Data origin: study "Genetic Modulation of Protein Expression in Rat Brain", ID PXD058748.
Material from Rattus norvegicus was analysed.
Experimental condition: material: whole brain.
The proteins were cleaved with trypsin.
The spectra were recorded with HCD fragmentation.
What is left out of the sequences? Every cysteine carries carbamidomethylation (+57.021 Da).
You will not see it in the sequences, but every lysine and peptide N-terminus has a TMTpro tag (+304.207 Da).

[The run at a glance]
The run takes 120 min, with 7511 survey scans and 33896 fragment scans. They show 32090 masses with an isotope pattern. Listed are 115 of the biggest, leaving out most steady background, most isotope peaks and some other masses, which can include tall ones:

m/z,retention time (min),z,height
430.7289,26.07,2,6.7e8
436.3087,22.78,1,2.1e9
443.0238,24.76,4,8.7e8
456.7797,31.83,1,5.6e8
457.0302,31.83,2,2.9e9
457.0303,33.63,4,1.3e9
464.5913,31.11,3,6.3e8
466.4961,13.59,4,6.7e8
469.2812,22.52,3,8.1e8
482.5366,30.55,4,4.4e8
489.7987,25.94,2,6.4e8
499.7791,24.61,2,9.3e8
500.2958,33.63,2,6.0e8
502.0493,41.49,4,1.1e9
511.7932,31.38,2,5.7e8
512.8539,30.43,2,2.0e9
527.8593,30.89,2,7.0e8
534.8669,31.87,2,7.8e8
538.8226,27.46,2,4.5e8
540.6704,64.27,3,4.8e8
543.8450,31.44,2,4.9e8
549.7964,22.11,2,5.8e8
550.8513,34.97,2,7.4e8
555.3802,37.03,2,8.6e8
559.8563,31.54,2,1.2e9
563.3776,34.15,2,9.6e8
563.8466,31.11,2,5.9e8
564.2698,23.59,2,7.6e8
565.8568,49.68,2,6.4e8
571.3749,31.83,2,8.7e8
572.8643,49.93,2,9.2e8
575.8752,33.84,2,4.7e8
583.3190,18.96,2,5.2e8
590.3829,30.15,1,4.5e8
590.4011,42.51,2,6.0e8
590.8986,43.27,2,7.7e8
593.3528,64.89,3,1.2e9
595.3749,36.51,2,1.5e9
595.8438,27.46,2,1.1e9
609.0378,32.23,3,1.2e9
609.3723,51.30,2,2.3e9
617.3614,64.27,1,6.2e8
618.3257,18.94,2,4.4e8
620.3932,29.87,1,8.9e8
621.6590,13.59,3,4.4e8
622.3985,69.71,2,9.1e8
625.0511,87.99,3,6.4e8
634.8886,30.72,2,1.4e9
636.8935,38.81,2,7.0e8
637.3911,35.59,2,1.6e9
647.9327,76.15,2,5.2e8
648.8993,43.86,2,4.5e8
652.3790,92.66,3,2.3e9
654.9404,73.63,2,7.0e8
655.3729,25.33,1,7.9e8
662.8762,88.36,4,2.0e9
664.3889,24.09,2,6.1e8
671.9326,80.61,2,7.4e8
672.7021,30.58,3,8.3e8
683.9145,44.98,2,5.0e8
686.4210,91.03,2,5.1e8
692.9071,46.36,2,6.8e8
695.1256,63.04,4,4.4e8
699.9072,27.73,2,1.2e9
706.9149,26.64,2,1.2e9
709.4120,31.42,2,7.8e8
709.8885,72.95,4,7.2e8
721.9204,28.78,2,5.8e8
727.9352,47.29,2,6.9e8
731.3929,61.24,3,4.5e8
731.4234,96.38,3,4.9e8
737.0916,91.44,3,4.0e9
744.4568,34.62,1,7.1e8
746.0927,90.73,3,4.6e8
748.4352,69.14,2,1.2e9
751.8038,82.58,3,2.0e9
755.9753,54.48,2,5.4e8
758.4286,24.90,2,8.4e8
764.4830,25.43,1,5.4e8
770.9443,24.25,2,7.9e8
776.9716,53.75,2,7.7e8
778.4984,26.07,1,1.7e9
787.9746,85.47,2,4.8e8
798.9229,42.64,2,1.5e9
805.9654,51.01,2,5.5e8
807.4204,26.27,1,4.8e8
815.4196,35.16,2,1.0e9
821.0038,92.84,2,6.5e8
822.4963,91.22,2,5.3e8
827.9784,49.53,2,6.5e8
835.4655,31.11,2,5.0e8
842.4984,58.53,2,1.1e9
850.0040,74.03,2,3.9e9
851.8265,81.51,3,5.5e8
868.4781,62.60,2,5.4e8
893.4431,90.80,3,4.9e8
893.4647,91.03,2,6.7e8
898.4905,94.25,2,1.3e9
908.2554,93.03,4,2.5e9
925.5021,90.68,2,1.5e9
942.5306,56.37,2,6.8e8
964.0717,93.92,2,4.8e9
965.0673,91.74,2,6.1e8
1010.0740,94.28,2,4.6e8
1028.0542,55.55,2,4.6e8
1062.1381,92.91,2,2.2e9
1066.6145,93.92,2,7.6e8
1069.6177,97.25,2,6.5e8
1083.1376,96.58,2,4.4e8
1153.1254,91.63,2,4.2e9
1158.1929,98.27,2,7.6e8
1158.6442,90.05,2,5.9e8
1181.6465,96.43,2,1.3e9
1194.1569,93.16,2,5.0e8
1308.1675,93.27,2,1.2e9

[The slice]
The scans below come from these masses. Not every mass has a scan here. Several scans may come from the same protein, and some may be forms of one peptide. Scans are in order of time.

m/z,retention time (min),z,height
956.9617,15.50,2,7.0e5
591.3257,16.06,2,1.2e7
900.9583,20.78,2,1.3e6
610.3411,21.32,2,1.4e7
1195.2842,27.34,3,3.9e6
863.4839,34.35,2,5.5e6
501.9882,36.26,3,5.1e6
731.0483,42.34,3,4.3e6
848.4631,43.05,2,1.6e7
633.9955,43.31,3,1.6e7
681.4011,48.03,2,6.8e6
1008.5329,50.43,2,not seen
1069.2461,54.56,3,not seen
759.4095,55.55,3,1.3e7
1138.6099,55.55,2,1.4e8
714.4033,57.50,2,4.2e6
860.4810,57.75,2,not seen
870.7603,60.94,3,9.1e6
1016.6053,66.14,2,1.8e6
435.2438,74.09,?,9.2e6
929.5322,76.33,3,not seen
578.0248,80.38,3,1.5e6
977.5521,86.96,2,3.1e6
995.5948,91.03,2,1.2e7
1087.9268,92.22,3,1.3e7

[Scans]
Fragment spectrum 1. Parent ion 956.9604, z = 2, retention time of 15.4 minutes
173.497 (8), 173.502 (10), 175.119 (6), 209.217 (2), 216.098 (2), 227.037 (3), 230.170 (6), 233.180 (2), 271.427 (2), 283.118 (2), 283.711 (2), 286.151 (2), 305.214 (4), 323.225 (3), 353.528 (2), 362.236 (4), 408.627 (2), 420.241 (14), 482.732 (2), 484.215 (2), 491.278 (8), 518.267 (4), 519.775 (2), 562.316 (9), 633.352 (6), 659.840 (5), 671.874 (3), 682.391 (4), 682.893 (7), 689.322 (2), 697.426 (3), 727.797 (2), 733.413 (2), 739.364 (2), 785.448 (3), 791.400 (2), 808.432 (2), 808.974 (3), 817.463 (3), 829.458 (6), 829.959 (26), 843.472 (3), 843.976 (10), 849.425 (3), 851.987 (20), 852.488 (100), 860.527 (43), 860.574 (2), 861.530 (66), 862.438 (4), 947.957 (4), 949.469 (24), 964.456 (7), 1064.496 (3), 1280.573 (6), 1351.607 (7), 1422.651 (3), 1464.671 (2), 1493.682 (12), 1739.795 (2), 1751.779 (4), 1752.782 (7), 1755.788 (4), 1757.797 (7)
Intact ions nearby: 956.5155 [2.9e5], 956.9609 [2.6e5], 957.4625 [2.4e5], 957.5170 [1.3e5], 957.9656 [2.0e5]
Peaks accounted for: 175.119 [y1+ +R], 518.267 [y4+ +SQQ], 791.400 [y7+ +SSV], 862.438 [y8+ +A], 949.469 [y9+ +S], 1064.496 [y10+ +D], 1280.573 [y12+ +SE], 1351.607 [y13+ +A], 1422.651 [y14+ +A], 1493.682 [y15+ +A], 420.241 [b1+ +D], 491.278 [b2+ +A], 562.316 [b3+ +A], 633.352 [b4+ +A], 849.425 [b6+ +SE], 964.456 [b7+ +D], 286.151 [y2-NH3+], 1464.671 [b13-H2O+], 947.957 [prec-H2O++], 305.214 [cleaved tag]
Assignment: DAAASEDSASSVSQQR
Reliability: almost certain
Other contenders: none close
Protein: TP53-binding protein 1 (Tp53bp1, F1M842)

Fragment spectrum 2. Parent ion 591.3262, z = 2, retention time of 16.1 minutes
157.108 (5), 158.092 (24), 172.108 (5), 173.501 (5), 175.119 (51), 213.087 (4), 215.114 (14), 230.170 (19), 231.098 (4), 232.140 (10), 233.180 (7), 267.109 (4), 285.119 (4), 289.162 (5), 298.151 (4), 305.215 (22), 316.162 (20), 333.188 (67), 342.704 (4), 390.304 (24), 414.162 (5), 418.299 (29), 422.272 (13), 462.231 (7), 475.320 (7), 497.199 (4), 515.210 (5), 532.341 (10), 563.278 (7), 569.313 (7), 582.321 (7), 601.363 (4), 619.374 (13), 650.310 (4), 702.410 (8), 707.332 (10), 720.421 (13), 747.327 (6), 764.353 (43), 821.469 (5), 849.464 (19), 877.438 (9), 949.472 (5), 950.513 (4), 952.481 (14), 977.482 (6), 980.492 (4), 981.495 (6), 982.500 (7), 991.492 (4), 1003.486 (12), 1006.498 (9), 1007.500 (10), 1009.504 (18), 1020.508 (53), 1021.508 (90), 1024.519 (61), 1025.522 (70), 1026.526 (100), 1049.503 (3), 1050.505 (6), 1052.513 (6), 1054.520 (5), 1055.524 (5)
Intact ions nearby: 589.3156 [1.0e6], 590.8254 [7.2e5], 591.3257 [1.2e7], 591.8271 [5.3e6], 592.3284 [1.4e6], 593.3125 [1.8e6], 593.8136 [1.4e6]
Peaks accounted for: 175.119 [y1+ +R], 232.140 [y2+ +G], 333.188 [y3+ +T], 462.231 [y4+ +E], 563.278 [y5+ +T], 650.310 [y6+ +S], 707.332 [y7+ +G], 764.353 [y8+ +G], 418.299 [b1+ +I], 475.320 [b2+ +G], 532.341 [b3+ +G], 619.374 [b4+ +S], 720.421 [b5+ +T], 849.464 [b6+ +E], 950.513 [b7+ +T], 157.108 [y1-H2O+], 158.092 [y1-NH3+], 215.114 [y2-NH3+], 316.162 [y3-NH3+], 747.327 [y8-NH3+], 601.363 [b4-H2O+], 702.410 [b5-H2O+], 390.304 [a1+], 821.469 [a6+], 582.321 [prec-H2O++], 305.215 [cleaved tag]
Assignment: IGGSTETGR
Reliability: almost certain
Other contenders: none close
Protein: Dolichyl-diphosphooligosaccharide--protein glycosyltransferase subunit STT3A (Stt3a, A0A8I6AND0)

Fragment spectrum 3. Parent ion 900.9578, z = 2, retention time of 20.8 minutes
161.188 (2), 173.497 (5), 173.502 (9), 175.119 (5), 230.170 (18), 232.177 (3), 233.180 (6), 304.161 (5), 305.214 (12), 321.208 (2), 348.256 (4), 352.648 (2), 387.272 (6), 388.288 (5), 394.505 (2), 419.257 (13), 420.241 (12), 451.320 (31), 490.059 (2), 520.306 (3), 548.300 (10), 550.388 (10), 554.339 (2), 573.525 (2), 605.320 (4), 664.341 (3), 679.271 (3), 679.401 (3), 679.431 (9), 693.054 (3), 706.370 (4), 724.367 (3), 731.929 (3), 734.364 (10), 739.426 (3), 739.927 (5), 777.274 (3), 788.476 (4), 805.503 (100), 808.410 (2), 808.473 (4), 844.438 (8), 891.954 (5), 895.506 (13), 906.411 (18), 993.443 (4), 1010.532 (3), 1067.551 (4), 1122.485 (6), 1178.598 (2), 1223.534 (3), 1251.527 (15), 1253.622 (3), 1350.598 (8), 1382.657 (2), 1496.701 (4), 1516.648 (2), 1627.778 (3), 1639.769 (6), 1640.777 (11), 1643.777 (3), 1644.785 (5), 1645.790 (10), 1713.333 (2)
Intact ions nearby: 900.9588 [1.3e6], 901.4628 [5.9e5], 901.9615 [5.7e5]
Peaks accounted for: 451.320 [y1+ +K], 550.388 [y2+ +V], 679.431 [y3+ +E], 808.473 [y4+ +E], 895.506 [y5+ +S], 1010.532 [y6+ +D], 1067.551 [y7+ +G], 1253.622 [y9+ +GE], 1382.657 [y10+ +E], 419.257 [b1+ +N], 548.300 [b2+ +E], 605.320 [b3+ +G], 734.364 [b4+ +E], 906.411 [b6+ +GD], 993.443 [b7+ +S], 1122.485 [b8+ +E], 1251.527 [b9+ +E], 1350.598 [b10+ +V], 520.306 [a2+], 706.370 [a4+], 1223.534 [a9+], 891.954 [prec-H2O++], 305.214 [cleaved tag]
Assignment: NEGEGDSEEVK
Reliability: almost certain
Other contenders: none close
Protein: CAAX prenyl protease (Zmpste24, A6IS04)

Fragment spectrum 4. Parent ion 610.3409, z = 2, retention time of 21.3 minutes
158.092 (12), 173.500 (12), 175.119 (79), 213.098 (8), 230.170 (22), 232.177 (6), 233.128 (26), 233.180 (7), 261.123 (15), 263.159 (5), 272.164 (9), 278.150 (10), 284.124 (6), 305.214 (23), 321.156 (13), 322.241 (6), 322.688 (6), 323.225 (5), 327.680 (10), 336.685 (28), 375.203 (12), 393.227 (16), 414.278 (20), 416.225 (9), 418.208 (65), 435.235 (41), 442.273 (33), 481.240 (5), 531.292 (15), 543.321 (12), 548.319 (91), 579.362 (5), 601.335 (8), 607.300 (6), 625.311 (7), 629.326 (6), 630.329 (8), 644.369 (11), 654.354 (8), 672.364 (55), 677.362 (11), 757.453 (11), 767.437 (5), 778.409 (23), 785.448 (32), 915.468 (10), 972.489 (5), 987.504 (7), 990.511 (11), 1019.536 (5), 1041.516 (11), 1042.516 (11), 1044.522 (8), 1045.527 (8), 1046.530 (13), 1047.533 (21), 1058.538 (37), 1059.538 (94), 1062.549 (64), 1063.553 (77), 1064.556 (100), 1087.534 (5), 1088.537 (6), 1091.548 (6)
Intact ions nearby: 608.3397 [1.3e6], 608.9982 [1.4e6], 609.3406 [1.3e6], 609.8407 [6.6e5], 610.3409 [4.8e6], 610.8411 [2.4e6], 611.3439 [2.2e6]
Peaks accounted for: 175.119 [y1+ +R], 435.235 [y3+ +PY], 548.319 [y4+ +L], 677.362 [y5+ +E], 778.409 [y6+ +T], 442.273 [b1+ +H], 543.321 [b2+ +T], 672.364 [b3+ +E], 785.448 [b4+ +L], 393.227 [b4++], 158.092 [y1-NH3+], 321.156 [y2-NH3+], 418.208 [y3-NH3+], 531.292 [y4-NH3+], 654.354 [b3-H2O+], 767.437 [b4-H2O+], 414.278 [a1+], 644.369 [a3+], 757.453 [a4+], 601.335 [prec-H2O++], 233.128 [PY-CO internal], 261.123 [PY internal], 305.214 [cleaved tag]
Assignment: HTELPYR
Reliability: highly likely
Other contenders: none close
Protein: Protein piccolo (Pclo, Q9JKS6)

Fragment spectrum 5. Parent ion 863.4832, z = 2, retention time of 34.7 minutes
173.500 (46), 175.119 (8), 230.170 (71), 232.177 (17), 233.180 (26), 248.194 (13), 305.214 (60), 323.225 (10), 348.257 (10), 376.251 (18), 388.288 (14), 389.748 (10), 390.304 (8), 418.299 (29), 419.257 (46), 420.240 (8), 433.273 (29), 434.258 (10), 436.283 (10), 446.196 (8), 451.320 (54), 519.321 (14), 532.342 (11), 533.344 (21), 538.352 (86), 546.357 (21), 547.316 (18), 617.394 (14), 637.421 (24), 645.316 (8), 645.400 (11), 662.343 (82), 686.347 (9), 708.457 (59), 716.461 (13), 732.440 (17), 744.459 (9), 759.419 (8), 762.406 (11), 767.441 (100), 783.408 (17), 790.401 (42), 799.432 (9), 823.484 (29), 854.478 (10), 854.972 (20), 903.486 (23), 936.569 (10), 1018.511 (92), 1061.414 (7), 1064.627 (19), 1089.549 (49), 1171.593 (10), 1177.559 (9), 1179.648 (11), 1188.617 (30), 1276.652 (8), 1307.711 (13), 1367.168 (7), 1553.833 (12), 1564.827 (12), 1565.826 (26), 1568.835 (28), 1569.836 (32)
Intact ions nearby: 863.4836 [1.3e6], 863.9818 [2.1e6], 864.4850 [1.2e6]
Peaks accounted for: 451.320 [y1+ +K], 538.352 [y2+ +S], 1064.627 [y6+], 1179.648 [y7+ +D], 1307.711 [y8+ +Q], 419.257 [b1+ +N], 547.316 [b2+ +Q], 662.343 [b3+ +D], 1188.617 [b7+], 645.316 [b3-NH3+], 1171.593 [b7-NH3+], 519.321 [a2+], 854.478 [prec-H2O++], 854.972 [prec-NH3++], 305.214 [cleaved tag]
Assignment: NQDRPCLSK
Reliability: highly likely
Other contenders: none close
Protein: Ceramide synthase 4 (Cers4, A0ABK0LSK3)

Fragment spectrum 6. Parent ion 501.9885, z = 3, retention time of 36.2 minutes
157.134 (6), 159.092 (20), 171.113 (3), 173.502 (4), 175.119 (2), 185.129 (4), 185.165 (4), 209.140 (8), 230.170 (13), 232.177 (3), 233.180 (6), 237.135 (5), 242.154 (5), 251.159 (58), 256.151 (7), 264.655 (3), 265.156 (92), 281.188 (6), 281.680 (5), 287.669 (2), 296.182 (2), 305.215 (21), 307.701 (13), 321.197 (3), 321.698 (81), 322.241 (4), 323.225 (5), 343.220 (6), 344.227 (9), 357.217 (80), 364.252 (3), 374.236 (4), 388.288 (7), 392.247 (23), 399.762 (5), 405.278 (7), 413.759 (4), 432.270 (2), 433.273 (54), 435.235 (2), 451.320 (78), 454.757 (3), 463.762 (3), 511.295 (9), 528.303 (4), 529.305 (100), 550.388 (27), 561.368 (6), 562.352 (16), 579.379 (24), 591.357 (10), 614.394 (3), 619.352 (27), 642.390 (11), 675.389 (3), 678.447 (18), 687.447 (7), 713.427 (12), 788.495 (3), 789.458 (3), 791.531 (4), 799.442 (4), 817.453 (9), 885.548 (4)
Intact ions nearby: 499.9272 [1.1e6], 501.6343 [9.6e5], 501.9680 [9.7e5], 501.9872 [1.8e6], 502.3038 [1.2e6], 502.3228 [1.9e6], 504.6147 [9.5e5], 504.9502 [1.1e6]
Peaks accounted for: 451.320 [y1+ +K], 579.379 [y2+ +Q], 678.447 [y3+ +V], 791.531 [y4+ +I], 392.247 [b1+ +S], 529.305 [b2+ +H], 265.156 [b2++], 642.390 [b3+ +L], 321.698 [b3++], 713.427 [b4+ +A], 357.217 [b4++], 413.759 [b5++ +I], 561.368 [y2-H2O+], 562.352 [y2-NH3+], 281.680 [y2-NH3++], 511.295 [b2-H2O+], 256.151 [b2-H2O++], 364.252 [a1+], 614.394 [a3+], 157.134 [LA-CO internal], 185.129 [LA internal], 305.215 [cleaved tag]
Assignment: SHLAIVQK
Reliability: almost certain
Other contenders: none close
Protein: Metal transporter CNNM4 (Cnnm4, P0C588)

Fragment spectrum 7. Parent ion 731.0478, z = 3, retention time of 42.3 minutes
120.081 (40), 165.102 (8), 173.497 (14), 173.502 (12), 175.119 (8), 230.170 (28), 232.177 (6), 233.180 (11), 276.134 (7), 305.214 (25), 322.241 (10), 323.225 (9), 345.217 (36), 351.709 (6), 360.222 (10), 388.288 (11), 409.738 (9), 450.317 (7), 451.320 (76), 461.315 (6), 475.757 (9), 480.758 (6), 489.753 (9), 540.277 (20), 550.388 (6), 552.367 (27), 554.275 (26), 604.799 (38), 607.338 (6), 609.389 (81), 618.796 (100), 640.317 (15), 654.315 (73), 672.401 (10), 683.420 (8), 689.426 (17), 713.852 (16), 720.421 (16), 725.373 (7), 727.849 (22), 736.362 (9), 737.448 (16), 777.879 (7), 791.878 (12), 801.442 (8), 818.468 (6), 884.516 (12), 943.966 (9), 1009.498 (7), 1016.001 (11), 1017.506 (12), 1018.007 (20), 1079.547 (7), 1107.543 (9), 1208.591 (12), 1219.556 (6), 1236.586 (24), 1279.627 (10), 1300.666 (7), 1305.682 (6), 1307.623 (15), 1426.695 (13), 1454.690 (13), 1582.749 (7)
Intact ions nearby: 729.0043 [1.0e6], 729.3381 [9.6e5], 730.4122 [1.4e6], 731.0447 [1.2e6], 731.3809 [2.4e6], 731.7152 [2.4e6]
Peaks accounted for: 451.320 [y1+ +K], 552.367 [y2+ +T], 609.389 [y3+ +G], 737.448 [y4+ +Q], 884.516 [y5+ +F], 461.315 [b1+ +R], 689.426 [b3+ +LD], 345.217 [b3++], 818.468 [b4+ +E], 409.738 [b4++], 489.753 [b5++ +C], 1107.543 [b6+ +E], 554.275 [b6++], 1236.586 [b7+ +E], 618.796 [b7++], 1307.623 [b8+ +A], 654.315 [b8++], 1454.690 [b9+ +F], 727.849 [b9++], 1582.749 [b10+ +Q], 791.878 [b10++], 720.421 [y4-NH3+], 360.222 [y4-H2O++], 672.401 [b3-NH3+], 801.442 [b4-NH3+], 1219.556 [b7-NH3+], 1079.547 [a6+], 1208.591 [a7+], 1279.627 [a8+], 1426.695 [a9+], 725.373 [prec-NH3+++], 276.134 [FQ internal], 120.081 [Imm-F], 305.214 [cleaved tag]
Assignment: RLDECEEAFQGTK
Reliability: almost certain
Other contenders: none close
Protein: Amine oxidase (Q7TP38)

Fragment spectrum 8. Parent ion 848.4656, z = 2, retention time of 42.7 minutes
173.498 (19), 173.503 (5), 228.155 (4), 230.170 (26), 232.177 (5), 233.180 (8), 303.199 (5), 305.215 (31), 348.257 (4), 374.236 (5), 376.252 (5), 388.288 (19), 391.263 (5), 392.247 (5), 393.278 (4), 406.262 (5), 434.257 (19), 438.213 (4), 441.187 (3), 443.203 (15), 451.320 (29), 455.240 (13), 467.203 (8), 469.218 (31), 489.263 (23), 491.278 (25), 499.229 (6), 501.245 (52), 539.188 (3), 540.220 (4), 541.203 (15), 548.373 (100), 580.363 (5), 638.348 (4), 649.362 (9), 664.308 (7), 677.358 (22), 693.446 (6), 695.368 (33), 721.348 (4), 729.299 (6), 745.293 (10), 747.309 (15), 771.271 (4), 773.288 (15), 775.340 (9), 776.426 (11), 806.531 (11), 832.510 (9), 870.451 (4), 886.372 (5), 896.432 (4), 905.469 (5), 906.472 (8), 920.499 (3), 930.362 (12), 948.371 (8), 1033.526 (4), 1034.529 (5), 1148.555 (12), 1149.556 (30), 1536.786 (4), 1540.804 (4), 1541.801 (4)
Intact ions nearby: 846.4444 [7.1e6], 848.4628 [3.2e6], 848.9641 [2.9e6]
Peaks accounted for: 451.320 [y1+ +K], 548.373 [y2+ +P], 920.499 [y5+ +EQD], 434.257 [b1+ +E], 491.278 [b2+ +G], 677.358 [b3+ +W], 776.426 [b4+ +V], 905.469 [b5+ +E], 1033.526 [b6+ +Q], 1148.555 [b7+ +D], 406.262 [a1+], 649.362 [a3+], 305.215 [cleaved tag]
Assignment: EGWVEQDPK
Reliability: almost certain
Other contenders: none close
Protein: Glycerol kinase (Gk, Q63060)

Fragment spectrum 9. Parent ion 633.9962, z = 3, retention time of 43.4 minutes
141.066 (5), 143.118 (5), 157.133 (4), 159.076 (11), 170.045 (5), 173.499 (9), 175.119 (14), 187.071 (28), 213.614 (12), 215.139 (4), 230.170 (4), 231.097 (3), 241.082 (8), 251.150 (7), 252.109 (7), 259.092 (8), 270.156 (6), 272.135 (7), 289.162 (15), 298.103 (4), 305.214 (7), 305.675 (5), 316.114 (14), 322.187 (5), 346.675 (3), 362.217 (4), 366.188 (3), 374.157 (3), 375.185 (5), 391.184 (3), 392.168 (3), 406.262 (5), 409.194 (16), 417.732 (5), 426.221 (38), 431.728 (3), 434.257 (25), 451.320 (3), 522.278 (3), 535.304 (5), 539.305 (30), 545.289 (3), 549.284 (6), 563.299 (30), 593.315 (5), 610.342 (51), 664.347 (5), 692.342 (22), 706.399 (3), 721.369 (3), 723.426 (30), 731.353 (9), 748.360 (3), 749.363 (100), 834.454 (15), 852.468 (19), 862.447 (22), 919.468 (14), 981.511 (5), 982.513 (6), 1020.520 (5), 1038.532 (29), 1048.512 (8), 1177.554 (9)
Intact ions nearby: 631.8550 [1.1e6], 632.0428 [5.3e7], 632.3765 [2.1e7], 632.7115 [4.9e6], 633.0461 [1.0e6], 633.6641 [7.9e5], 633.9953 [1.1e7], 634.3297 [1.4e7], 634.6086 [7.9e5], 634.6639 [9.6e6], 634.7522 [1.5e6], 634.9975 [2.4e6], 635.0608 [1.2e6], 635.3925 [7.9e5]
Peaks accounted for: 175.119 [y1+ +R], 289.162 [y2+ +N], 426.221 [y3+ +H], 213.614 [y3++], 539.305 [y4+ +I], 270.156 [y4++], 610.342 [y5+ +A], 305.675 [y5++], 723.426 [y6+ +L], 362.217 [y6++], 852.468 [y7+ +E], 981.511 [y8+ +E], 1038.532 [y9+ +G], 434.257 [b1+ +E], 563.299 [b2+ +E], 692.342 [b3+ +E], 749.363 [b4+ +G], 862.447 [b5+ +I], 919.468 [b6+ +G], 1048.512 [b7+ +E], 1177.554 [b8+ +E], 272.135 [y2-NH3+], 409.194 [y3-NH3+], 522.278 [y4-NH3+], 593.315 [y5-NH3+], 706.399 [y6-NH3+], 834.454 [y7-H2O+], 417.732 [y7-H2O++], 1020.520 [y9-H2O+], 545.289 [b2-H2O+], 731.353 [b4-H2O+], 406.262 [a1+], 535.304 [a2+], 664.347 [a3+], 721.369 [a4+], 159.076 [EG-CO internal], 187.071 [EG internal], 231.097 [EE-CO internal], 241.082 [EE-H2O internal], 251.150 [IH internal], 252.109 [HN internal], 259.092 [EE internal], 298.103 [EEG-H2O internal], 316.114 [EEG internal], 322.187 [AIH internal], 305.214 [cleaved tag], 982.513 [y8+ 13C]
Assignment: EEEGIGEELAIHNR
Reliability: almost certain
Other contenders: none close
Protein: Craniofacial development protein 1 (Cfdp1, Q75UQ2)

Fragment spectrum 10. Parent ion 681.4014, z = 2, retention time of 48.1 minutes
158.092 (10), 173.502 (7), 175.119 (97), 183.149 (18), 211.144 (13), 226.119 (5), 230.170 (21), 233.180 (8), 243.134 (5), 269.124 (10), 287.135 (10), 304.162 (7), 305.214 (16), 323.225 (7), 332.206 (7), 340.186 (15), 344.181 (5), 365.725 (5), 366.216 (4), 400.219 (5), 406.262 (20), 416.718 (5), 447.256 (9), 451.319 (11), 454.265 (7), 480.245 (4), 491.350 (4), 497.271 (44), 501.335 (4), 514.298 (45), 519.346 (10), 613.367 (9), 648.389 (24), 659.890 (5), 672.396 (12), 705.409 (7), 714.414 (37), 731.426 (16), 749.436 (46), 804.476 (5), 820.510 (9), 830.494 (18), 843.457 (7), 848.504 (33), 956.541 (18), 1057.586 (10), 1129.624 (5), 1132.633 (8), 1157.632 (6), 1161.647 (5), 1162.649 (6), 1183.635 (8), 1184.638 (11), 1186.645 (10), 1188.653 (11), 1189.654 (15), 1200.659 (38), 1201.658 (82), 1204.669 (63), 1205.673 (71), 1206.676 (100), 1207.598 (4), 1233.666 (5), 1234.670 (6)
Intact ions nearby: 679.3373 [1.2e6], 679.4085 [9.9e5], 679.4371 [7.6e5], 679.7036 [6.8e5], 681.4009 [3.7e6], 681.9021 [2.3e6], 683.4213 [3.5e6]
Peaks accounted for: 175.119 [y1+ +R], 304.162 [y2+ +E], 514.298 [y4+ +PL], 613.367 [y5+ +V], 714.414 [y6+ +T], 843.457 [y7+ +E], 956.541 [y8+ +L], 406.262 [b1+ +T], 519.346 [b2+ +L], 648.389 [b3+ +E], 749.436 [b4+ +T], 848.504 [b5+ +V], 158.092 [y1-NH3+], 287.135 [y2-NH3+], 400.219 [y3-NH3+], 497.271 [y4-NH3+], 501.335 [b2-H2O+], 731.426 [b4-H2O+], 830.494 [b5-H2O+], 491.350 [a2+], 820.510 [a5+], 672.396 [prec-H2O++], 183.149 [PL-CO internal], 211.144 [PL internal], 243.134 [LE internal], 340.186 [PLE internal], 344.181 [LET internal], 305.214 [cleaved tag]
Assignment: TLETVPLER
Reliability: almost certain
Other contenders: none close
Protein: Heterogeneous nuclear ribonucleoproteins A2/B1 (Hnrnpa2b1, A7VJC2)

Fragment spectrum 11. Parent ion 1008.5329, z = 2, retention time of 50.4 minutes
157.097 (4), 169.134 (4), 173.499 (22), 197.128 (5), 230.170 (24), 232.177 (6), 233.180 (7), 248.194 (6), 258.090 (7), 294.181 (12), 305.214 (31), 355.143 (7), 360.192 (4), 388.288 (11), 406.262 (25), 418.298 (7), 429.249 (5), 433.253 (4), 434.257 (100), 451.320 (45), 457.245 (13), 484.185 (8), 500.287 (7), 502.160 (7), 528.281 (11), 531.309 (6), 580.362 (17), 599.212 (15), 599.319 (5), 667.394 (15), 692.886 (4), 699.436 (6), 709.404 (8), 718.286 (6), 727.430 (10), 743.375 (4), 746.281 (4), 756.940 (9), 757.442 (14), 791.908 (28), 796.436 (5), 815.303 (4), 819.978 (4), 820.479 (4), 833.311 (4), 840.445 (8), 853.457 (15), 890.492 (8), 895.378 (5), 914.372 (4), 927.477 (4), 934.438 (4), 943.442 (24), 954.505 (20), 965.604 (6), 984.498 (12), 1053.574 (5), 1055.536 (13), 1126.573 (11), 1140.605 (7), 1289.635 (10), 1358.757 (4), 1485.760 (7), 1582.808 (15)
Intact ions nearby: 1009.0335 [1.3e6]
Peaks accounted for: 451.320 [y1+ +K], 580.362 [y2+ +E], 709.404 [y3+ +E], 840.445 [y4+ +M], 927.477 [y5+ +S], 984.498 [y6+ +G], 1055.536 [y7+ +A], 1126.573 [y8+ +A], 1289.635 [y9+ +Y], 1485.760 [y11+ +PV], 743.375 [y11++], 1582.808 [y12+ +P], 791.908 [y12++], 434.257 [b1+ +E], 531.309 [b2+ +P], 727.430 [b4+ +PV], 890.492 [b5+ +Y], 406.262 [a1+], 699.436 [a4+], 169.134 [PV-CO internal], 197.128 [PV internal], 294.181 [PPV internal], 360.192 [PVY internal], 457.245 [PPVY internal], 528.281 [PPVYA internal], 599.319 [PPVYAA internal], 305.214 [cleaved tag]
Assignment: EPPVYAAGSMEEK
Reliability: almost certain
Other contenders: none close
Protein: Zinc finger protein 512 (Zfp512, A0A8I6A0X6)

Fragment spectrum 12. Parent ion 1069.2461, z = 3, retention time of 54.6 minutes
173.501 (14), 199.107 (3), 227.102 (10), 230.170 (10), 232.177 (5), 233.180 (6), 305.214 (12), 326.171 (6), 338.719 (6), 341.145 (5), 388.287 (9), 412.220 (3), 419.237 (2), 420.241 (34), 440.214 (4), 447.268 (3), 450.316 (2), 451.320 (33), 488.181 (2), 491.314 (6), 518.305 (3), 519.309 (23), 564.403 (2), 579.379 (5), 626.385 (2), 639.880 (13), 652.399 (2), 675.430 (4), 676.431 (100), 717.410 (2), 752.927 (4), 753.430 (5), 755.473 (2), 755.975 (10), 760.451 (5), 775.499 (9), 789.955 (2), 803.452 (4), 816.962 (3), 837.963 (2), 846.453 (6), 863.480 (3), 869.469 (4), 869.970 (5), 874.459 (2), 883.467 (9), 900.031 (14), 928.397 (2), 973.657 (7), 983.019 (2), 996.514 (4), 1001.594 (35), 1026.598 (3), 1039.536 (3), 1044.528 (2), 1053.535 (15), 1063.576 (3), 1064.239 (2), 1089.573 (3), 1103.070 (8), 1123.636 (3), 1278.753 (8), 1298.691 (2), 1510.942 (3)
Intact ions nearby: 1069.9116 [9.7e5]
Peaks accounted for: 451.320 [y1+ +K], 579.379 [y2+ +Q], 676.431 [y3+ +P], 338.719 [y3++], 775.499 [y4+ +V], 1001.594 [y6+ +PE], 420.241 [b1+ +D], 519.309 [b2+ +V], 717.410 [b4+ +PT], 846.453 [b5+ +E], 1278.753 [b6+ +K], 639.880 [b6++], 752.927 [b8++ +PE], 803.452 [b9++ +T], 883.467 [b10++ +C], 996.514 [b12++ +PE], 1053.535 [b13++ +N], 1103.070 [b14++ +V], 874.459 [b10-H2O++], 1044.528 [b13-H2O++], 491.314 [a2+], 1063.576 [prec-NH3+++], 199.107 [PT internal], 227.102 [PE internal], 326.171 [VPE internal], 341.145 [PEN internal], 440.214 [PENV internal], 488.181 [PETC internal], 760.451 [PTEK internal], 305.214 [cleaved tag], 753.430 [b8++ 13C]
Assignment: DVPTEKPETCPENVPEVPQK
Reliability: almost certain
Other contenders: none close
Protein: SAM and SH3 domain containing 1 (Sash1, A0A8I6GLI1)

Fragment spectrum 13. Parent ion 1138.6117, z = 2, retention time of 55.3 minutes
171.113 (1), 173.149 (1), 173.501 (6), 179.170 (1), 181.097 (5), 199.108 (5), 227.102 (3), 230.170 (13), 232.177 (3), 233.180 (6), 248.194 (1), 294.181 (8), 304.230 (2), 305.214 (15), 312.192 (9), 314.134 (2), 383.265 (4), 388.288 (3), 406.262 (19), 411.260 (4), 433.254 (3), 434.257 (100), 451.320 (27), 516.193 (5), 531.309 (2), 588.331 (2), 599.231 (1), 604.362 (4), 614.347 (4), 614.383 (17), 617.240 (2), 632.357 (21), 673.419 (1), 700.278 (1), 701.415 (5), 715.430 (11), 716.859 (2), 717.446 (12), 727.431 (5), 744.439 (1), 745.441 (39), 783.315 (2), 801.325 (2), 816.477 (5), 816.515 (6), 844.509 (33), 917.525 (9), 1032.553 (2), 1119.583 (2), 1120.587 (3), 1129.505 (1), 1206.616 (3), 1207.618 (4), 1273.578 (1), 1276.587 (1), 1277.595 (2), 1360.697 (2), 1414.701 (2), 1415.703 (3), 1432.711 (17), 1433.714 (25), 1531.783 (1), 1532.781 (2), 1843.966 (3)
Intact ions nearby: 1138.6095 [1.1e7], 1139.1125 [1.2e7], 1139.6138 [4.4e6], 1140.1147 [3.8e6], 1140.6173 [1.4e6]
Peaks accounted for: 451.320 [y1+ +K], 614.383 [y2+ +Y], 715.430 [y3+ +T], 816.477 [y4+ +T], 917.525 [y5+ +T], 1032.553 [y6+ +D], 1119.583 [y7+ +S], 1206.616 [y8+ +S], 1432.711 [y10+ +PE], 716.859 [y10++], 1531.783 [y11+ +V], 434.257 [b1+ +E], 531.309 [b2+ +P], 632.357 [b3+ +T], 745.441 [b4+ +L], 844.509 [b5+ +V], 1414.701 [y10-H2O+], 614.347 [b3-H2O+], 727.431 [b4-H2O+], 406.262 [a1+], 604.362 [a3+], 717.446 [a4+], 816.515 [a5+], 171.113 [PT-CO internal], 181.097 [PT-H2O internal], 199.108 [PT internal], 227.102 [PE internal], 294.181 [PTL-H2O internal], 312.192 [PTL internal], 314.134 [PES internal], 411.260 [PTLV internal], 516.193 [PESSD internal], 617.240 [PESSDT internal], 305.214 [cleaved tag], 1120.587 [y7+ 13C], 1207.618 [y8+ 13C], 1433.714 [y10+ 13C]
Assignment: EPTLVPESSDTTTYK
Reliability: almost certain
Other contenders: none close
Protein: NADH:ubiquinone oxidoreductase subunit V3 (Ndufv3, G3V644)

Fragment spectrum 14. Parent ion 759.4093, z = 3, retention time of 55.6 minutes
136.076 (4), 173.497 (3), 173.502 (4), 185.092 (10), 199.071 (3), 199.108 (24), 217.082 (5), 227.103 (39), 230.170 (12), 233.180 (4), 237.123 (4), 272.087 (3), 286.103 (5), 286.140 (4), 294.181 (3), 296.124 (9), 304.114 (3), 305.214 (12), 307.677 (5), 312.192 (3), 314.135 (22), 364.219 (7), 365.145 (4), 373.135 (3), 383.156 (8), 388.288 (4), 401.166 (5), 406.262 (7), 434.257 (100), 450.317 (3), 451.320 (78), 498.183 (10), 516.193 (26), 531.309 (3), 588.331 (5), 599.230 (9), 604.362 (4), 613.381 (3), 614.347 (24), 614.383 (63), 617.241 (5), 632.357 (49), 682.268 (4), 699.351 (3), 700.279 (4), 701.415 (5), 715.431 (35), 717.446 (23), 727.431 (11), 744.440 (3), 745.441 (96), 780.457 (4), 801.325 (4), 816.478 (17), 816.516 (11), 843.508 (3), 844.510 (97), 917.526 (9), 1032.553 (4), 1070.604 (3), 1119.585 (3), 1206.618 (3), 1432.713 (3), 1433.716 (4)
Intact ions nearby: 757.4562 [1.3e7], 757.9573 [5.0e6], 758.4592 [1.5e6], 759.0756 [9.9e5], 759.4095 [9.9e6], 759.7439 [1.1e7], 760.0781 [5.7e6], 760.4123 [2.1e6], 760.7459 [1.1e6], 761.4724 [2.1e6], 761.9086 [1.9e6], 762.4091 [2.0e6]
Same neutral mass as scan 13, in a different charge state and at about the same time. Recurring here: scan 13's y2+, y3+, y4+, y5+, y6+, y7+, y8+ and y10+.
Peaks accounted for: 451.320 [y1+ +K], 614.383 [y2+ +Y], 715.431 [y3+ +T], 816.478 [y4+ +T], 917.526 [y5+ +T], 1032.553 [y6+ +D], 1119.585 [y7+ +S], 1206.618 [y8+ +S], 1432.713 [y10+ +PE], 434.257 [b1+ +E], 531.309 [b2+ +P], 632.357 [b3+ +T], 745.441 [b4+ +L], 844.510 [b5+ +V], 1070.604 [b7+ +PE], 614.347 [b3-H2O+], 727.431 [b4-H2O+], 406.262 [a1+], 604.362 [a3+], 717.446 [a4+], 816.516 [a5+], 199.071 [ES-H2O internal], 199.108 [PT internal], 217.082 [ES internal], 227.103 [PE internal], 286.103 [ESS-H2O internal], 294.181 [PTL-H2O internal], 296.124 [PES-H2O internal], 304.114 [ESS internal], 312.192 [PTL internal], 314.135 [PES internal], 401.166 [PESS internal], 516.193 [PESSD internal], 617.241 [PESSDT internal], 136.076 [Imm-Y], 305.214 [cleaved tag], 1433.716 [y10+ 13C]
Assignment: EPTLVPESSDTTTYK
Reliability: almost certain
Other contenders: none close
Protein: NADH:ubiquinone oxidoreductase subunit V3 (Ndufv3, G3V644)

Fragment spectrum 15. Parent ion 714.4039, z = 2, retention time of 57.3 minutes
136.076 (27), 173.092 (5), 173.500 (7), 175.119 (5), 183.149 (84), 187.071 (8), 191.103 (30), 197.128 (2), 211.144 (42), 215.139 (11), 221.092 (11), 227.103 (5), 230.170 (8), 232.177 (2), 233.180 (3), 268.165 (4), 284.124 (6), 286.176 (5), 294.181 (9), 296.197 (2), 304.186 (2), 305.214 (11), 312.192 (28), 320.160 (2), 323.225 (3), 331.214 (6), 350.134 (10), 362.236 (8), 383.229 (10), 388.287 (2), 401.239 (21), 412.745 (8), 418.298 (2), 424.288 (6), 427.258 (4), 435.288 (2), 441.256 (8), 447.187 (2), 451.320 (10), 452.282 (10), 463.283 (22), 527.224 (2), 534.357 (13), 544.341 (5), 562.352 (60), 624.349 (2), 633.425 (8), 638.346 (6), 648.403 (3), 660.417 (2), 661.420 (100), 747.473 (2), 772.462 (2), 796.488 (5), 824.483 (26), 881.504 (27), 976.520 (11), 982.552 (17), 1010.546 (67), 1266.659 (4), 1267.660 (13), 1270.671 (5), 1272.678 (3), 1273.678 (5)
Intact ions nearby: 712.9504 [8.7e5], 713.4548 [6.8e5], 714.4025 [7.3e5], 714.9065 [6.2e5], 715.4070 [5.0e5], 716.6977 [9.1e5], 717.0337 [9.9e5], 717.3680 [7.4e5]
Peaks accounted for: 175.119 [y1+ +R], 976.520 [y9+], 452.282 [b1+ +F], 648.403 [b3+ +PV], 747.473 [b4+ +V], 424.288 [a1+], 136.076 [Imm-Y], 305.214 [cleaved tag]
Assignment: FPVVNTAYGR
Reliability: highly likely
Other contenders: none close
Protein: Neuroligin-2 (Nlgn2, Q62888)

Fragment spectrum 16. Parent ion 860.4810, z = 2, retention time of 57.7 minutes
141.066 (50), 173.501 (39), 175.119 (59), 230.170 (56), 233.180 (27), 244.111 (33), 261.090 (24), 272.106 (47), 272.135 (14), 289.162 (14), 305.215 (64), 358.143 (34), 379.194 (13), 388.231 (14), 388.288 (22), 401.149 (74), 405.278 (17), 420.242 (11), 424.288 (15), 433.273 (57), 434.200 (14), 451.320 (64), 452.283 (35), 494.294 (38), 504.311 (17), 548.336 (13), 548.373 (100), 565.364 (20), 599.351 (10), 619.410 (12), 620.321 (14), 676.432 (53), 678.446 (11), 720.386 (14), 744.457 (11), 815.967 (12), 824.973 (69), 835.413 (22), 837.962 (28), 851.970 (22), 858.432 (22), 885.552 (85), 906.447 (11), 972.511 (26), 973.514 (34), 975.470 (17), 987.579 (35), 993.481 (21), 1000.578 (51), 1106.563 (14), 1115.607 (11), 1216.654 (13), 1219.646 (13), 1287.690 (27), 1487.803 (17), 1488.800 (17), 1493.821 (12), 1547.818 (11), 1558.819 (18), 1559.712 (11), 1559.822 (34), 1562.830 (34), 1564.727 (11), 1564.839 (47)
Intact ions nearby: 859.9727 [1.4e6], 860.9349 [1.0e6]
Peaks accounted for: 175.119 [y1+ +R], 289.162 [y2+ +N], 388.231 [y3+ +V], 885.552 [y8+], 1000.578 [y9+ +D], 1115.607 [y10+ +D], 1216.654 [y11+ +T], 1287.690 [y12+ +A], 433.273 [b1+ +Q], 504.311 [b2+ +A], 720.386 [b4+ +TD], 835.413 [b5+ +D], 906.447 [b6+ +A], 993.481 [b7+ +S], 1106.563 [b8+ +L], 1219.646 [b9+ +L], 272.135 [y2-NH3+], 975.470 [b7-H2O+], 405.278 [a1+], 851.970 [prec-NH3++], 305.215 [cleaved tag]
Assignment: QATDDASLLIVNR
Reliability: almost certain
Other contenders: none close
Protein: E3 ubiquitin protein ligase (Rnf20, D3ZYQ9)

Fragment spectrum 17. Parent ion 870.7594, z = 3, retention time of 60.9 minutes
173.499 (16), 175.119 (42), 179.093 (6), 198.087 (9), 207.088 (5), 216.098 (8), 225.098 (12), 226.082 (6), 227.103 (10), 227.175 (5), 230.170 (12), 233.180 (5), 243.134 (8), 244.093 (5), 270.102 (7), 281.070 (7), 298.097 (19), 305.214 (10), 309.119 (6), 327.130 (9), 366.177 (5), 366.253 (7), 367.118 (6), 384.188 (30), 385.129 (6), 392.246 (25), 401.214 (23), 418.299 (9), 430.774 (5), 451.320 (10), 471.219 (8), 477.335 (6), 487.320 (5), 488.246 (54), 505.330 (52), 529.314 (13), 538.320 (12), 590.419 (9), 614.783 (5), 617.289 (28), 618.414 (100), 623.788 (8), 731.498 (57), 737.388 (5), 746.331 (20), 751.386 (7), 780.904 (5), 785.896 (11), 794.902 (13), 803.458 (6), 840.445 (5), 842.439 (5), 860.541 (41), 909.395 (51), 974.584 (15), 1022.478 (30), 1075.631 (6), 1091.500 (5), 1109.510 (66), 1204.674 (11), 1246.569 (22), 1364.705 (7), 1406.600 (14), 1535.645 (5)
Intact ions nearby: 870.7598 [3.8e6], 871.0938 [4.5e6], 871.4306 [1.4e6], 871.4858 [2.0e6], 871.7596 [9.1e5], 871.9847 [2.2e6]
Peaks accounted for: 175.119 [y1+ +R], 401.214 [y3+ +PE], 488.246 [y4+ +S], 617.289 [y5+ +E], 746.331 [y6+ +E], 909.395 [y7+ +Y], 1022.478 [y8+ +I], 1109.510 [y9+ +S], 1246.569 [y10+ +H], 623.788 [y10++], 1406.600 [y11+ +C], 1535.645 [y12+ +E], 392.246 [b1+ +S], 505.330 [b2+ +L], 618.414 [b3+ +L], 731.498 [b4+ +L], 860.541 [b5+ +E], 974.584 [b6+ +N], 1075.631 [b7+ +T], 1204.674 [b8+ +E], 1364.705 [b9+ +C], 751.386 [b10++ +H], 794.902 [b11++ +S], 384.188 [y3-NH3+], 471.219 [y4-NH3+], 1091.500 [y9-H2O+], 614.783 [y10-H2O++], 487.320 [b2-H2O+], 785.896 [b11-H2O++], 842.439 [b12-H2O++], 477.335 [a2+], 590.419 [a3+], 198.087 [NT-H2O internal], 207.088 [HS-H2O internal], 216.098 [NT internal], 225.098 [HS internal], 226.082 [EN-H2O internal], 227.103 [PE internal], 227.175 [LL internal], 243.134 [LE internal], 244.093 [EN internal], 270.102 [CH-CO internal], 298.097 [CH internal], 367.118 [CHS-H2O internal], 385.129 [CHS internal], 305.214 [cleaved tag]
Assignment: SLLLENTECHSIYEESPER
Reliability: almost certain
Other contenders: none close
Protein: WD repeat domain 47 (Wdr47, G3V9M3)

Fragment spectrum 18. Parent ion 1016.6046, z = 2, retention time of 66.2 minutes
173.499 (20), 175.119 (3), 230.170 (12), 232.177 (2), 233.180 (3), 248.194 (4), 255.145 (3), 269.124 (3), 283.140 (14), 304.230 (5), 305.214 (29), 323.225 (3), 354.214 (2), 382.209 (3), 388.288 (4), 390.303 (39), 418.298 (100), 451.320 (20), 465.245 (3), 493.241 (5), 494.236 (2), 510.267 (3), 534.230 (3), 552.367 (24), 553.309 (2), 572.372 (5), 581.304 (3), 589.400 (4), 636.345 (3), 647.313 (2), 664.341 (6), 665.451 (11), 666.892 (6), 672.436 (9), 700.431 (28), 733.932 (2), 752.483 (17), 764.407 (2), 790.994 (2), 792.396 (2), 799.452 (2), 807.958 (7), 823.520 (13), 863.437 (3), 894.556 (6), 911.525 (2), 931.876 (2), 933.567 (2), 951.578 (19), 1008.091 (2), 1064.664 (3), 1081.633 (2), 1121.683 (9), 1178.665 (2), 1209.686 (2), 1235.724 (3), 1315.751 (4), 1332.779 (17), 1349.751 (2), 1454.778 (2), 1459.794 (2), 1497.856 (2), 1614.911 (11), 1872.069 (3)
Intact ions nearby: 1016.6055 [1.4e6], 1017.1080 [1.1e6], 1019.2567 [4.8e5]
Peaks accounted for: 451.320 [y1+ +K], 552.367 [y2+ +T], 665.451 [y3+ +I], 752.483 [y4+ +S], 823.520 [y5+ +A], 894.556 [y6+ +A], 951.578 [y7+ +G], 1064.664 [y8+ +L], 1121.683 [y9+ +G], 1235.724 [y10+ +N], 1332.779 [y11+ +P], 666.892 [y11++], 1614.911 [y14+ +PGQ], 807.958 [y14++], 418.298 [b1+ +L], 572.372 [b3+ +PG], 700.431 [b4+ +Q], 911.525 [b6+ +PN], 1081.633 [b8+ +GL], 1209.686 [b10+ +GA], 933.567 [y7-H2O+], 1315.751 [y11-NH3+], 799.452 [y14-NH3++], 1349.751 [b12-H2O+], 390.303 [a1+], 672.436 [a4+], 1008.091 [prec-NH3++], 269.124 [PNG internal], 283.140 [PGQ internal], 382.209 [PNGL internal], 494.236 [PGQPN internal], 510.267 [PNGLGA internal], 305.214 [cleaved tag]
Assignment: LPGQPNGLGAASITK
Reliability: almost certain
Other contenders: none close
Protein: F-box/LRR-repeat protein 16 (Fbxl16, Q5MJ12)

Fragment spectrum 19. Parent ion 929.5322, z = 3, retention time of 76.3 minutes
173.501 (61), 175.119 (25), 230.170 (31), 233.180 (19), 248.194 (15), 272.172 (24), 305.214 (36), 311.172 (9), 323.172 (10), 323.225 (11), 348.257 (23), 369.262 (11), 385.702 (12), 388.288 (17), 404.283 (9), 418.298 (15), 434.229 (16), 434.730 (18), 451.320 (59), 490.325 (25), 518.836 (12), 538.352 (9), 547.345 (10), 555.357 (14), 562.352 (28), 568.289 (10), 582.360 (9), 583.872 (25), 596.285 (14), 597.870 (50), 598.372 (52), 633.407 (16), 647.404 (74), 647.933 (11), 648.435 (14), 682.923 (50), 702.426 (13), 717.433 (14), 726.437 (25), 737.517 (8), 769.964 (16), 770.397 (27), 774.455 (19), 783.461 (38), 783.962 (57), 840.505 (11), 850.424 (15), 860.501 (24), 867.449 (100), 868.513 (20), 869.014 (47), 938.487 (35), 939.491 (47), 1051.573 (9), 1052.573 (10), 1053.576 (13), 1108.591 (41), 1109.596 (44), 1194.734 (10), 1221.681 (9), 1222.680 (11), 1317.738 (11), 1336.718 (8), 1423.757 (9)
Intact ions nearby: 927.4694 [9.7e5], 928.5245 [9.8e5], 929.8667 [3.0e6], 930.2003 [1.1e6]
Peaks accounted for: 175.119 [y1+ +R], 272.172 [y2+ +P], 770.397 [y6+], 385.702 [y6++], 867.449 [y7+ +P], 434.229 [y7++], 938.487 [y8+ +A], 1051.573 [y9+ +I], 1108.591 [y10+ +G], 1221.681 [y11+ +L], 737.517 [b1+ +K], 369.262 [b1++], 490.325 [b3++ +LE], 518.836 [b4++ +G], 562.352 [b5++ +S], 1194.734 [b6+ +A], 597.870 [b6++], 647.404 [b7++ +V], 682.923 [b8++ +A], 726.437 [b9++ +S], 783.461 [b10++ +N], 868.513 [b12++ +LG], 850.424 [y7-NH3+], 717.433 [b9-H2O++], 774.455 [b10-H2O++], 323.172 [PPQ internal], 596.285 [PPQCI internal], 305.214 [cleaved tag], 598.372 [b6++ 13C], 783.962 [b10++ 13C], 1052.573 [y9+ 13C], 1109.596 [y10+ 13C], 1222.680 [y11+ 13C]
Assignment: KLEGSAVASNLGIAPPQCIPR
Reliability: almost certain
Other contenders: none close
Protein: SAM and SH3 domain containing 1 (Sash1, A0A8I6GLI1)

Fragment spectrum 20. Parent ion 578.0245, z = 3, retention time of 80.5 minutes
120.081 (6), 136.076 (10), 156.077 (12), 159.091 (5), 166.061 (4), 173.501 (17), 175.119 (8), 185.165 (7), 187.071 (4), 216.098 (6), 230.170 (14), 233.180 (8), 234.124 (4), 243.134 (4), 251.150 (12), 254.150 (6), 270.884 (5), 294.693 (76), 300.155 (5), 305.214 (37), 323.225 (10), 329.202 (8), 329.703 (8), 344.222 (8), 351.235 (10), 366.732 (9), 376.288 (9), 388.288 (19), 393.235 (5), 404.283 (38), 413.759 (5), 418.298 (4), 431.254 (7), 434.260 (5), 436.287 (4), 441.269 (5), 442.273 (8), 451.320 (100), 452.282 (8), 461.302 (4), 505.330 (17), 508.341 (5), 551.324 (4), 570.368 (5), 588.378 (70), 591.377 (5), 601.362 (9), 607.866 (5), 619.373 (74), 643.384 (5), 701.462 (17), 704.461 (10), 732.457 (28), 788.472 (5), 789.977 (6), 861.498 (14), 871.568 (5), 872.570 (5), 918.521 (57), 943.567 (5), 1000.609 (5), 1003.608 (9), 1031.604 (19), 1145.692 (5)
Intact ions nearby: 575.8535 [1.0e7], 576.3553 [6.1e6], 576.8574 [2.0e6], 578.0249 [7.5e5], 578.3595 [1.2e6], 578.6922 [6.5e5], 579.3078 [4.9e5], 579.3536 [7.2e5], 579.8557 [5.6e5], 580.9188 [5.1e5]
Peaks accounted for: 451.320 [y1+ +K], 588.378 [y2+ +H], 294.693 [y2++], 701.462 [y3+ +L], 351.235 [y3++], 871.568 [y5+ +GL], 436.287 [y5++], 1000.609 [y6+ +E], 404.283 [b1+ +V], 505.330 [b2+ +T], 619.373 [b3+ +N], 732.457 [b4+ +I], 861.498 [b5+ +E], 918.521 [b6+ +G], 1031.604 [b7+ +L], 570.368 [y2-H2O+], 601.362 [b3-H2O+], 376.288 [a1+], 591.377 [a3+], 704.461 [a4+], 1003.608 [a7+], 187.071 [EG internal], 216.098 [TN internal], 243.134 [IE internal], 251.150 [LH internal], 300.155 [IEG internal], 305.214 [cleaved tag], 872.570 [y5+ 13C]
Assignment: VTNIEGLLHK
Reliability: almost certain
Other contenders: none close
Protein: Copper-transporting ATPase 1 (Atp7a, P70705)

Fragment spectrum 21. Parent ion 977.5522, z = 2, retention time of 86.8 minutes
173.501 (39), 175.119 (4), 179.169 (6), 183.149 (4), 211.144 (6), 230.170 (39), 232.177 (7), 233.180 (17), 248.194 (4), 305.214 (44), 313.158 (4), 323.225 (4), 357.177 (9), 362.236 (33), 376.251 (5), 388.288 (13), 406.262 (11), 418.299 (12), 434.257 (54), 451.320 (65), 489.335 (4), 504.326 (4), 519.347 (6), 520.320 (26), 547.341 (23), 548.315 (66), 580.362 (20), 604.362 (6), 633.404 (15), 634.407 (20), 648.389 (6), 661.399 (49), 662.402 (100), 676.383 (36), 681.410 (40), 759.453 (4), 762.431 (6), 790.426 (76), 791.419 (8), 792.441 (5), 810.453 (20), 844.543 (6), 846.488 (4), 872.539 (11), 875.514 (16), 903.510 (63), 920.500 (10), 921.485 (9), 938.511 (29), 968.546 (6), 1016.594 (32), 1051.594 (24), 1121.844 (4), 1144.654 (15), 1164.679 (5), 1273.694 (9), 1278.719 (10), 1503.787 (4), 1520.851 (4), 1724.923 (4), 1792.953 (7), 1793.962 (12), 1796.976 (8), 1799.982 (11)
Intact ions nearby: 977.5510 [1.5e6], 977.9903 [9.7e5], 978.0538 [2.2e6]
Peaks accounted for: 451.320 [y1+ +K], 580.362 [y2+ +E], 681.410 [y3+ +T], 810.453 [y4+ +E], 938.511 [y5+ +Q], 1051.594 [y6+ +I], 1164.679 [y7+ +I], 1278.719 [y8+ +N], 1520.851 [y10+ +LE], 434.257 [b1+ +E], 547.341 [b2+ +L], 676.383 [b3+ +E], 790.426 [b4+ +N], 903.510 [b5+ +I], 1016.594 [b6+ +I], 1144.654 [b7+ +Q], 1273.694 [b8+ +E], 1503.787 [b10+ +TE], 792.441 [y4-H2O+], 920.500 [y5-H2O+], 921.485 [y5-NH3+], 406.262 [a1+], 519.347 [a2+], 648.389 [a3+], 762.431 [a4+], 875.514 [a5+], 968.546 [prec-H2O++], 357.177 [LEN internal], 305.214 [cleaved tag]
Assignment: ELENIIQETEK
Reliability: almost certain
Other contenders: none close
Protein: Protein OS-9 (Os9, Q5RKH6)

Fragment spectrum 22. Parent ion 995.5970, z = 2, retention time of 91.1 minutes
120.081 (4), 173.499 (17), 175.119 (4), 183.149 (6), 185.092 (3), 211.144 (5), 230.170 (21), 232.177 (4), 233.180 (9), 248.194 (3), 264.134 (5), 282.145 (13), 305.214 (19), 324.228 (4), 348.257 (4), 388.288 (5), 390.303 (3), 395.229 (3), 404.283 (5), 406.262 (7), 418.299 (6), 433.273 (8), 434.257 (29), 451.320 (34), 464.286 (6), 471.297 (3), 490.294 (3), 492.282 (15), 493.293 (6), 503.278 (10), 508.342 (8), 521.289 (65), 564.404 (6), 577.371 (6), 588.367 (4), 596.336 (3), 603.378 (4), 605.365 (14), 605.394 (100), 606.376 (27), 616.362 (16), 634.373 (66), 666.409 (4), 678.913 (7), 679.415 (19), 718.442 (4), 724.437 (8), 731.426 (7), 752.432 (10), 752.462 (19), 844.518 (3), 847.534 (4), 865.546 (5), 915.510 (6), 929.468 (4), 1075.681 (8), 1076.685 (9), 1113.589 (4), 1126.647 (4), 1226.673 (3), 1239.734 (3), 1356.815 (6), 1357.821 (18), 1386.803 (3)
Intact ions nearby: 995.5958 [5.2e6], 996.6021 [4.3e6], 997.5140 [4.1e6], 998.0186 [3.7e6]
Peaks accounted for: 451.320 [y1+ +K], 508.342 [y2+ +G], 605.394 [y3+ +P], 752.462 [y4+ +F], 865.546 [y5+ +L], 1075.681 [y7+ +PL], 1356.815 [y10+ +PPS], 678.913 [y10++], 434.257 [b1+ +E], 521.289 [b2+ +S], 634.373 [b3+ +L], 731.426 [b4+ +P], 915.510 [b6+ +PS], 588.367 [y3-NH3+], 503.278 [b2-H2O+], 616.362 [b3-H2O+], 406.262 [a1+], 493.293 [a2+], 606.376 [a3+], 183.149 [LP-CO internal], 185.092 [PS internal], 211.144 [LP internal], 264.134 [PPS-H2O internal], 282.145 [PPS internal], 324.228 [PLL internal], 395.229 [SLPP internal], 471.297 [PLLF internal], 492.282 [PPSPL internal], 605.365 [PPSPLL internal], 120.081 [Imm-F], 305.214 [cleaved tag], 1076.685 [y7+ 13C]
Assignment: ESLPPSPLLFPGK
Reliability: almost certain
Other contenders: none close
Protein: NHL repeat containing 2 (Nhlrc2, A0ABK0M4I3)

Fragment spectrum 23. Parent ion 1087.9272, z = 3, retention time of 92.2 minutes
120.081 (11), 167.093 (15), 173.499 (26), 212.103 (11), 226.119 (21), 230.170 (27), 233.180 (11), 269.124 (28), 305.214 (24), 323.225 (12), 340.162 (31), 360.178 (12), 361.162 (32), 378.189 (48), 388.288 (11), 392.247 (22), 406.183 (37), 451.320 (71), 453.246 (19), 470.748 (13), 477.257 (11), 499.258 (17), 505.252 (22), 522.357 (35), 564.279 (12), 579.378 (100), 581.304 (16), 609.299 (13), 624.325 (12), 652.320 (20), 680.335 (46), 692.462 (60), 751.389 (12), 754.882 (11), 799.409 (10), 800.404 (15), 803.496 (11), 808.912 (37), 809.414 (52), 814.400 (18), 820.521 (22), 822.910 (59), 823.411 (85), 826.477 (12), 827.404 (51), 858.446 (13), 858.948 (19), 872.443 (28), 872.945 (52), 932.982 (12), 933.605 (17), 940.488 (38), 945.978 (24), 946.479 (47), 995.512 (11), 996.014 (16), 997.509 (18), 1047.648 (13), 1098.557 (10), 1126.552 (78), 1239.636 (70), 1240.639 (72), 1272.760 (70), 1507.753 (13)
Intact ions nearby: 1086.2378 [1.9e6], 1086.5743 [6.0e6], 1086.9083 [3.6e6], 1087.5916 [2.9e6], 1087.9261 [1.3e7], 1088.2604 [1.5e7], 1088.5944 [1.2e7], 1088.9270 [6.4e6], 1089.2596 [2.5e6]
Peaks accounted for: 451.320 [y1+ +K], 522.357 [y2+ +A], 579.378 [y3+ +G], 692.462 [y4+ +L], 820.521 [y5+ +Q], 933.605 [y6+ +L], 1047.648 [y7+ +N], 1272.760 [y9+ +PQ], 392.247 [b1+ +S], 609.299 [b3+ +CG], 680.335 [b4+ +A], 827.404 [b5+ +F], 940.488 [b6+ +L], 997.509 [b7+ +G], 1126.552 [b8+ +E], 1239.636 [b9+ +L], 1507.753 [b12+ +PNG], 822.910 [b13++ +H], 872.443 [b14++ +V], 945.978 [b15++ +F], 995.512 [b16++ +V], 803.496 [y5-NH3+], 814.400 [b13-NH3++], 581.304 [a3+], 799.409 [a5+], 1098.557 [a8+], 212.103 [PN internal], 226.119 [PQ internal], 269.124 [PNG internal], 340.162 [PQN internal], 406.183 [PNGH internal], 453.246 [PQNL internal], 505.252 [PNGHV internal], 652.320 [PNGHVF internal], 120.081 [Imm-F], 305.214 [cleaved tag], 823.411 [b13++ 13C], 872.945 [b14++ 13C], 946.479 [b15++ 13C], 996.014 [b16++ 13C], 1240.639 [b9+ 13C]
Assignment: SCGAFLGELPNGHVFVPQNLQLGAK
Reliability: almost certain
Other contenders: none close
Protein: Complement component receptor 1-like protein (Cr1l, Q63135)

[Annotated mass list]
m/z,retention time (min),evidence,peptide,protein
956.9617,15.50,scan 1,DAAASEDSASSVSQQR,Tp53bp1
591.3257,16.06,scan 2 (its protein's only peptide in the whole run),IGGSTETGR,Stt3a (rests on one peptide)
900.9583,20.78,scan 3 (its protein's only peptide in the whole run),NEGEGDSEEVK,Zmpste24 (rests on one peptide)
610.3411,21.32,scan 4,HTELPYR,Pclo
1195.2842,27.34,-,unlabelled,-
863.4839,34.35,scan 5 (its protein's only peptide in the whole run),NQDRPCLSK,Cers4 (rests on one peptide)
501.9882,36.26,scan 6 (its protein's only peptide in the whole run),SHLAIVQK,Cnnm4 (rests on one peptide)
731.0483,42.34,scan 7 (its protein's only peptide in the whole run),RLDECEEAFQGTK,Amine oxidase (Q7TP38) (rests on one peptide)
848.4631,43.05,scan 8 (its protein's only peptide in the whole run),EGWVEQDPK,Gk (rests on one peptide)
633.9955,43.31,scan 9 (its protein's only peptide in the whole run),EEEGIGEELAIHNR,Cfdp1 (rests on one peptide)
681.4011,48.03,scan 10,TLETVPLER,Hnrnpa2b1
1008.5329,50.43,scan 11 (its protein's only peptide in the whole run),EPPVYAAGSMEEK,Zfp512 (rests on one peptide)
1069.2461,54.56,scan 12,DVPTEKPETCPENVPEVPQK,Sash1
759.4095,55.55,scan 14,EPTLVPESSDTTTYK,Ndufv3
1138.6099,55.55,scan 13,EPTLVPESSDTTTYK,Ndufv3
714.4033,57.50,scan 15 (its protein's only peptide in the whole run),FPVVNTAYGR,Nlgn2 (rests on one peptide)
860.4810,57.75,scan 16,QATDDASLLIVNR,Rnf20
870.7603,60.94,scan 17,SLLLENTECHSIYEESPER,Wdr47
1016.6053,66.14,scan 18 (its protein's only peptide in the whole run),LPGQPNGLGAASITK,Fbxl16 (rests on one peptide)
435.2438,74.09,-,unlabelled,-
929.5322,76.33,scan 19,KLEGSAVASNLGIAPPQCIPR,Sash1
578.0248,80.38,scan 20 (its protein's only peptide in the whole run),VTNIEGLLHK,Atp7a (rests on one peptide)
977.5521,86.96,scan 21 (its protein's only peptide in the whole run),ELENIIQETEK,Os9 (rests on one peptide)
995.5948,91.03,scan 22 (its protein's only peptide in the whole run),ESLPPSPLLFPGK,Nhlrc2 (rests on one peptide)
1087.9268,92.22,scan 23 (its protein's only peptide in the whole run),SCGAFLGELPNGHVFVPQNLQLGAK,Cr1l (rests on one peptide)

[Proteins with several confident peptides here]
- Scans 12 and 19: 2 peptides of SAM and SH3 domain containing 1 (Sash1, A0A8I6GLI1). These scans cover residues 1010-1029 and 1068-1088 of its 1397 residues.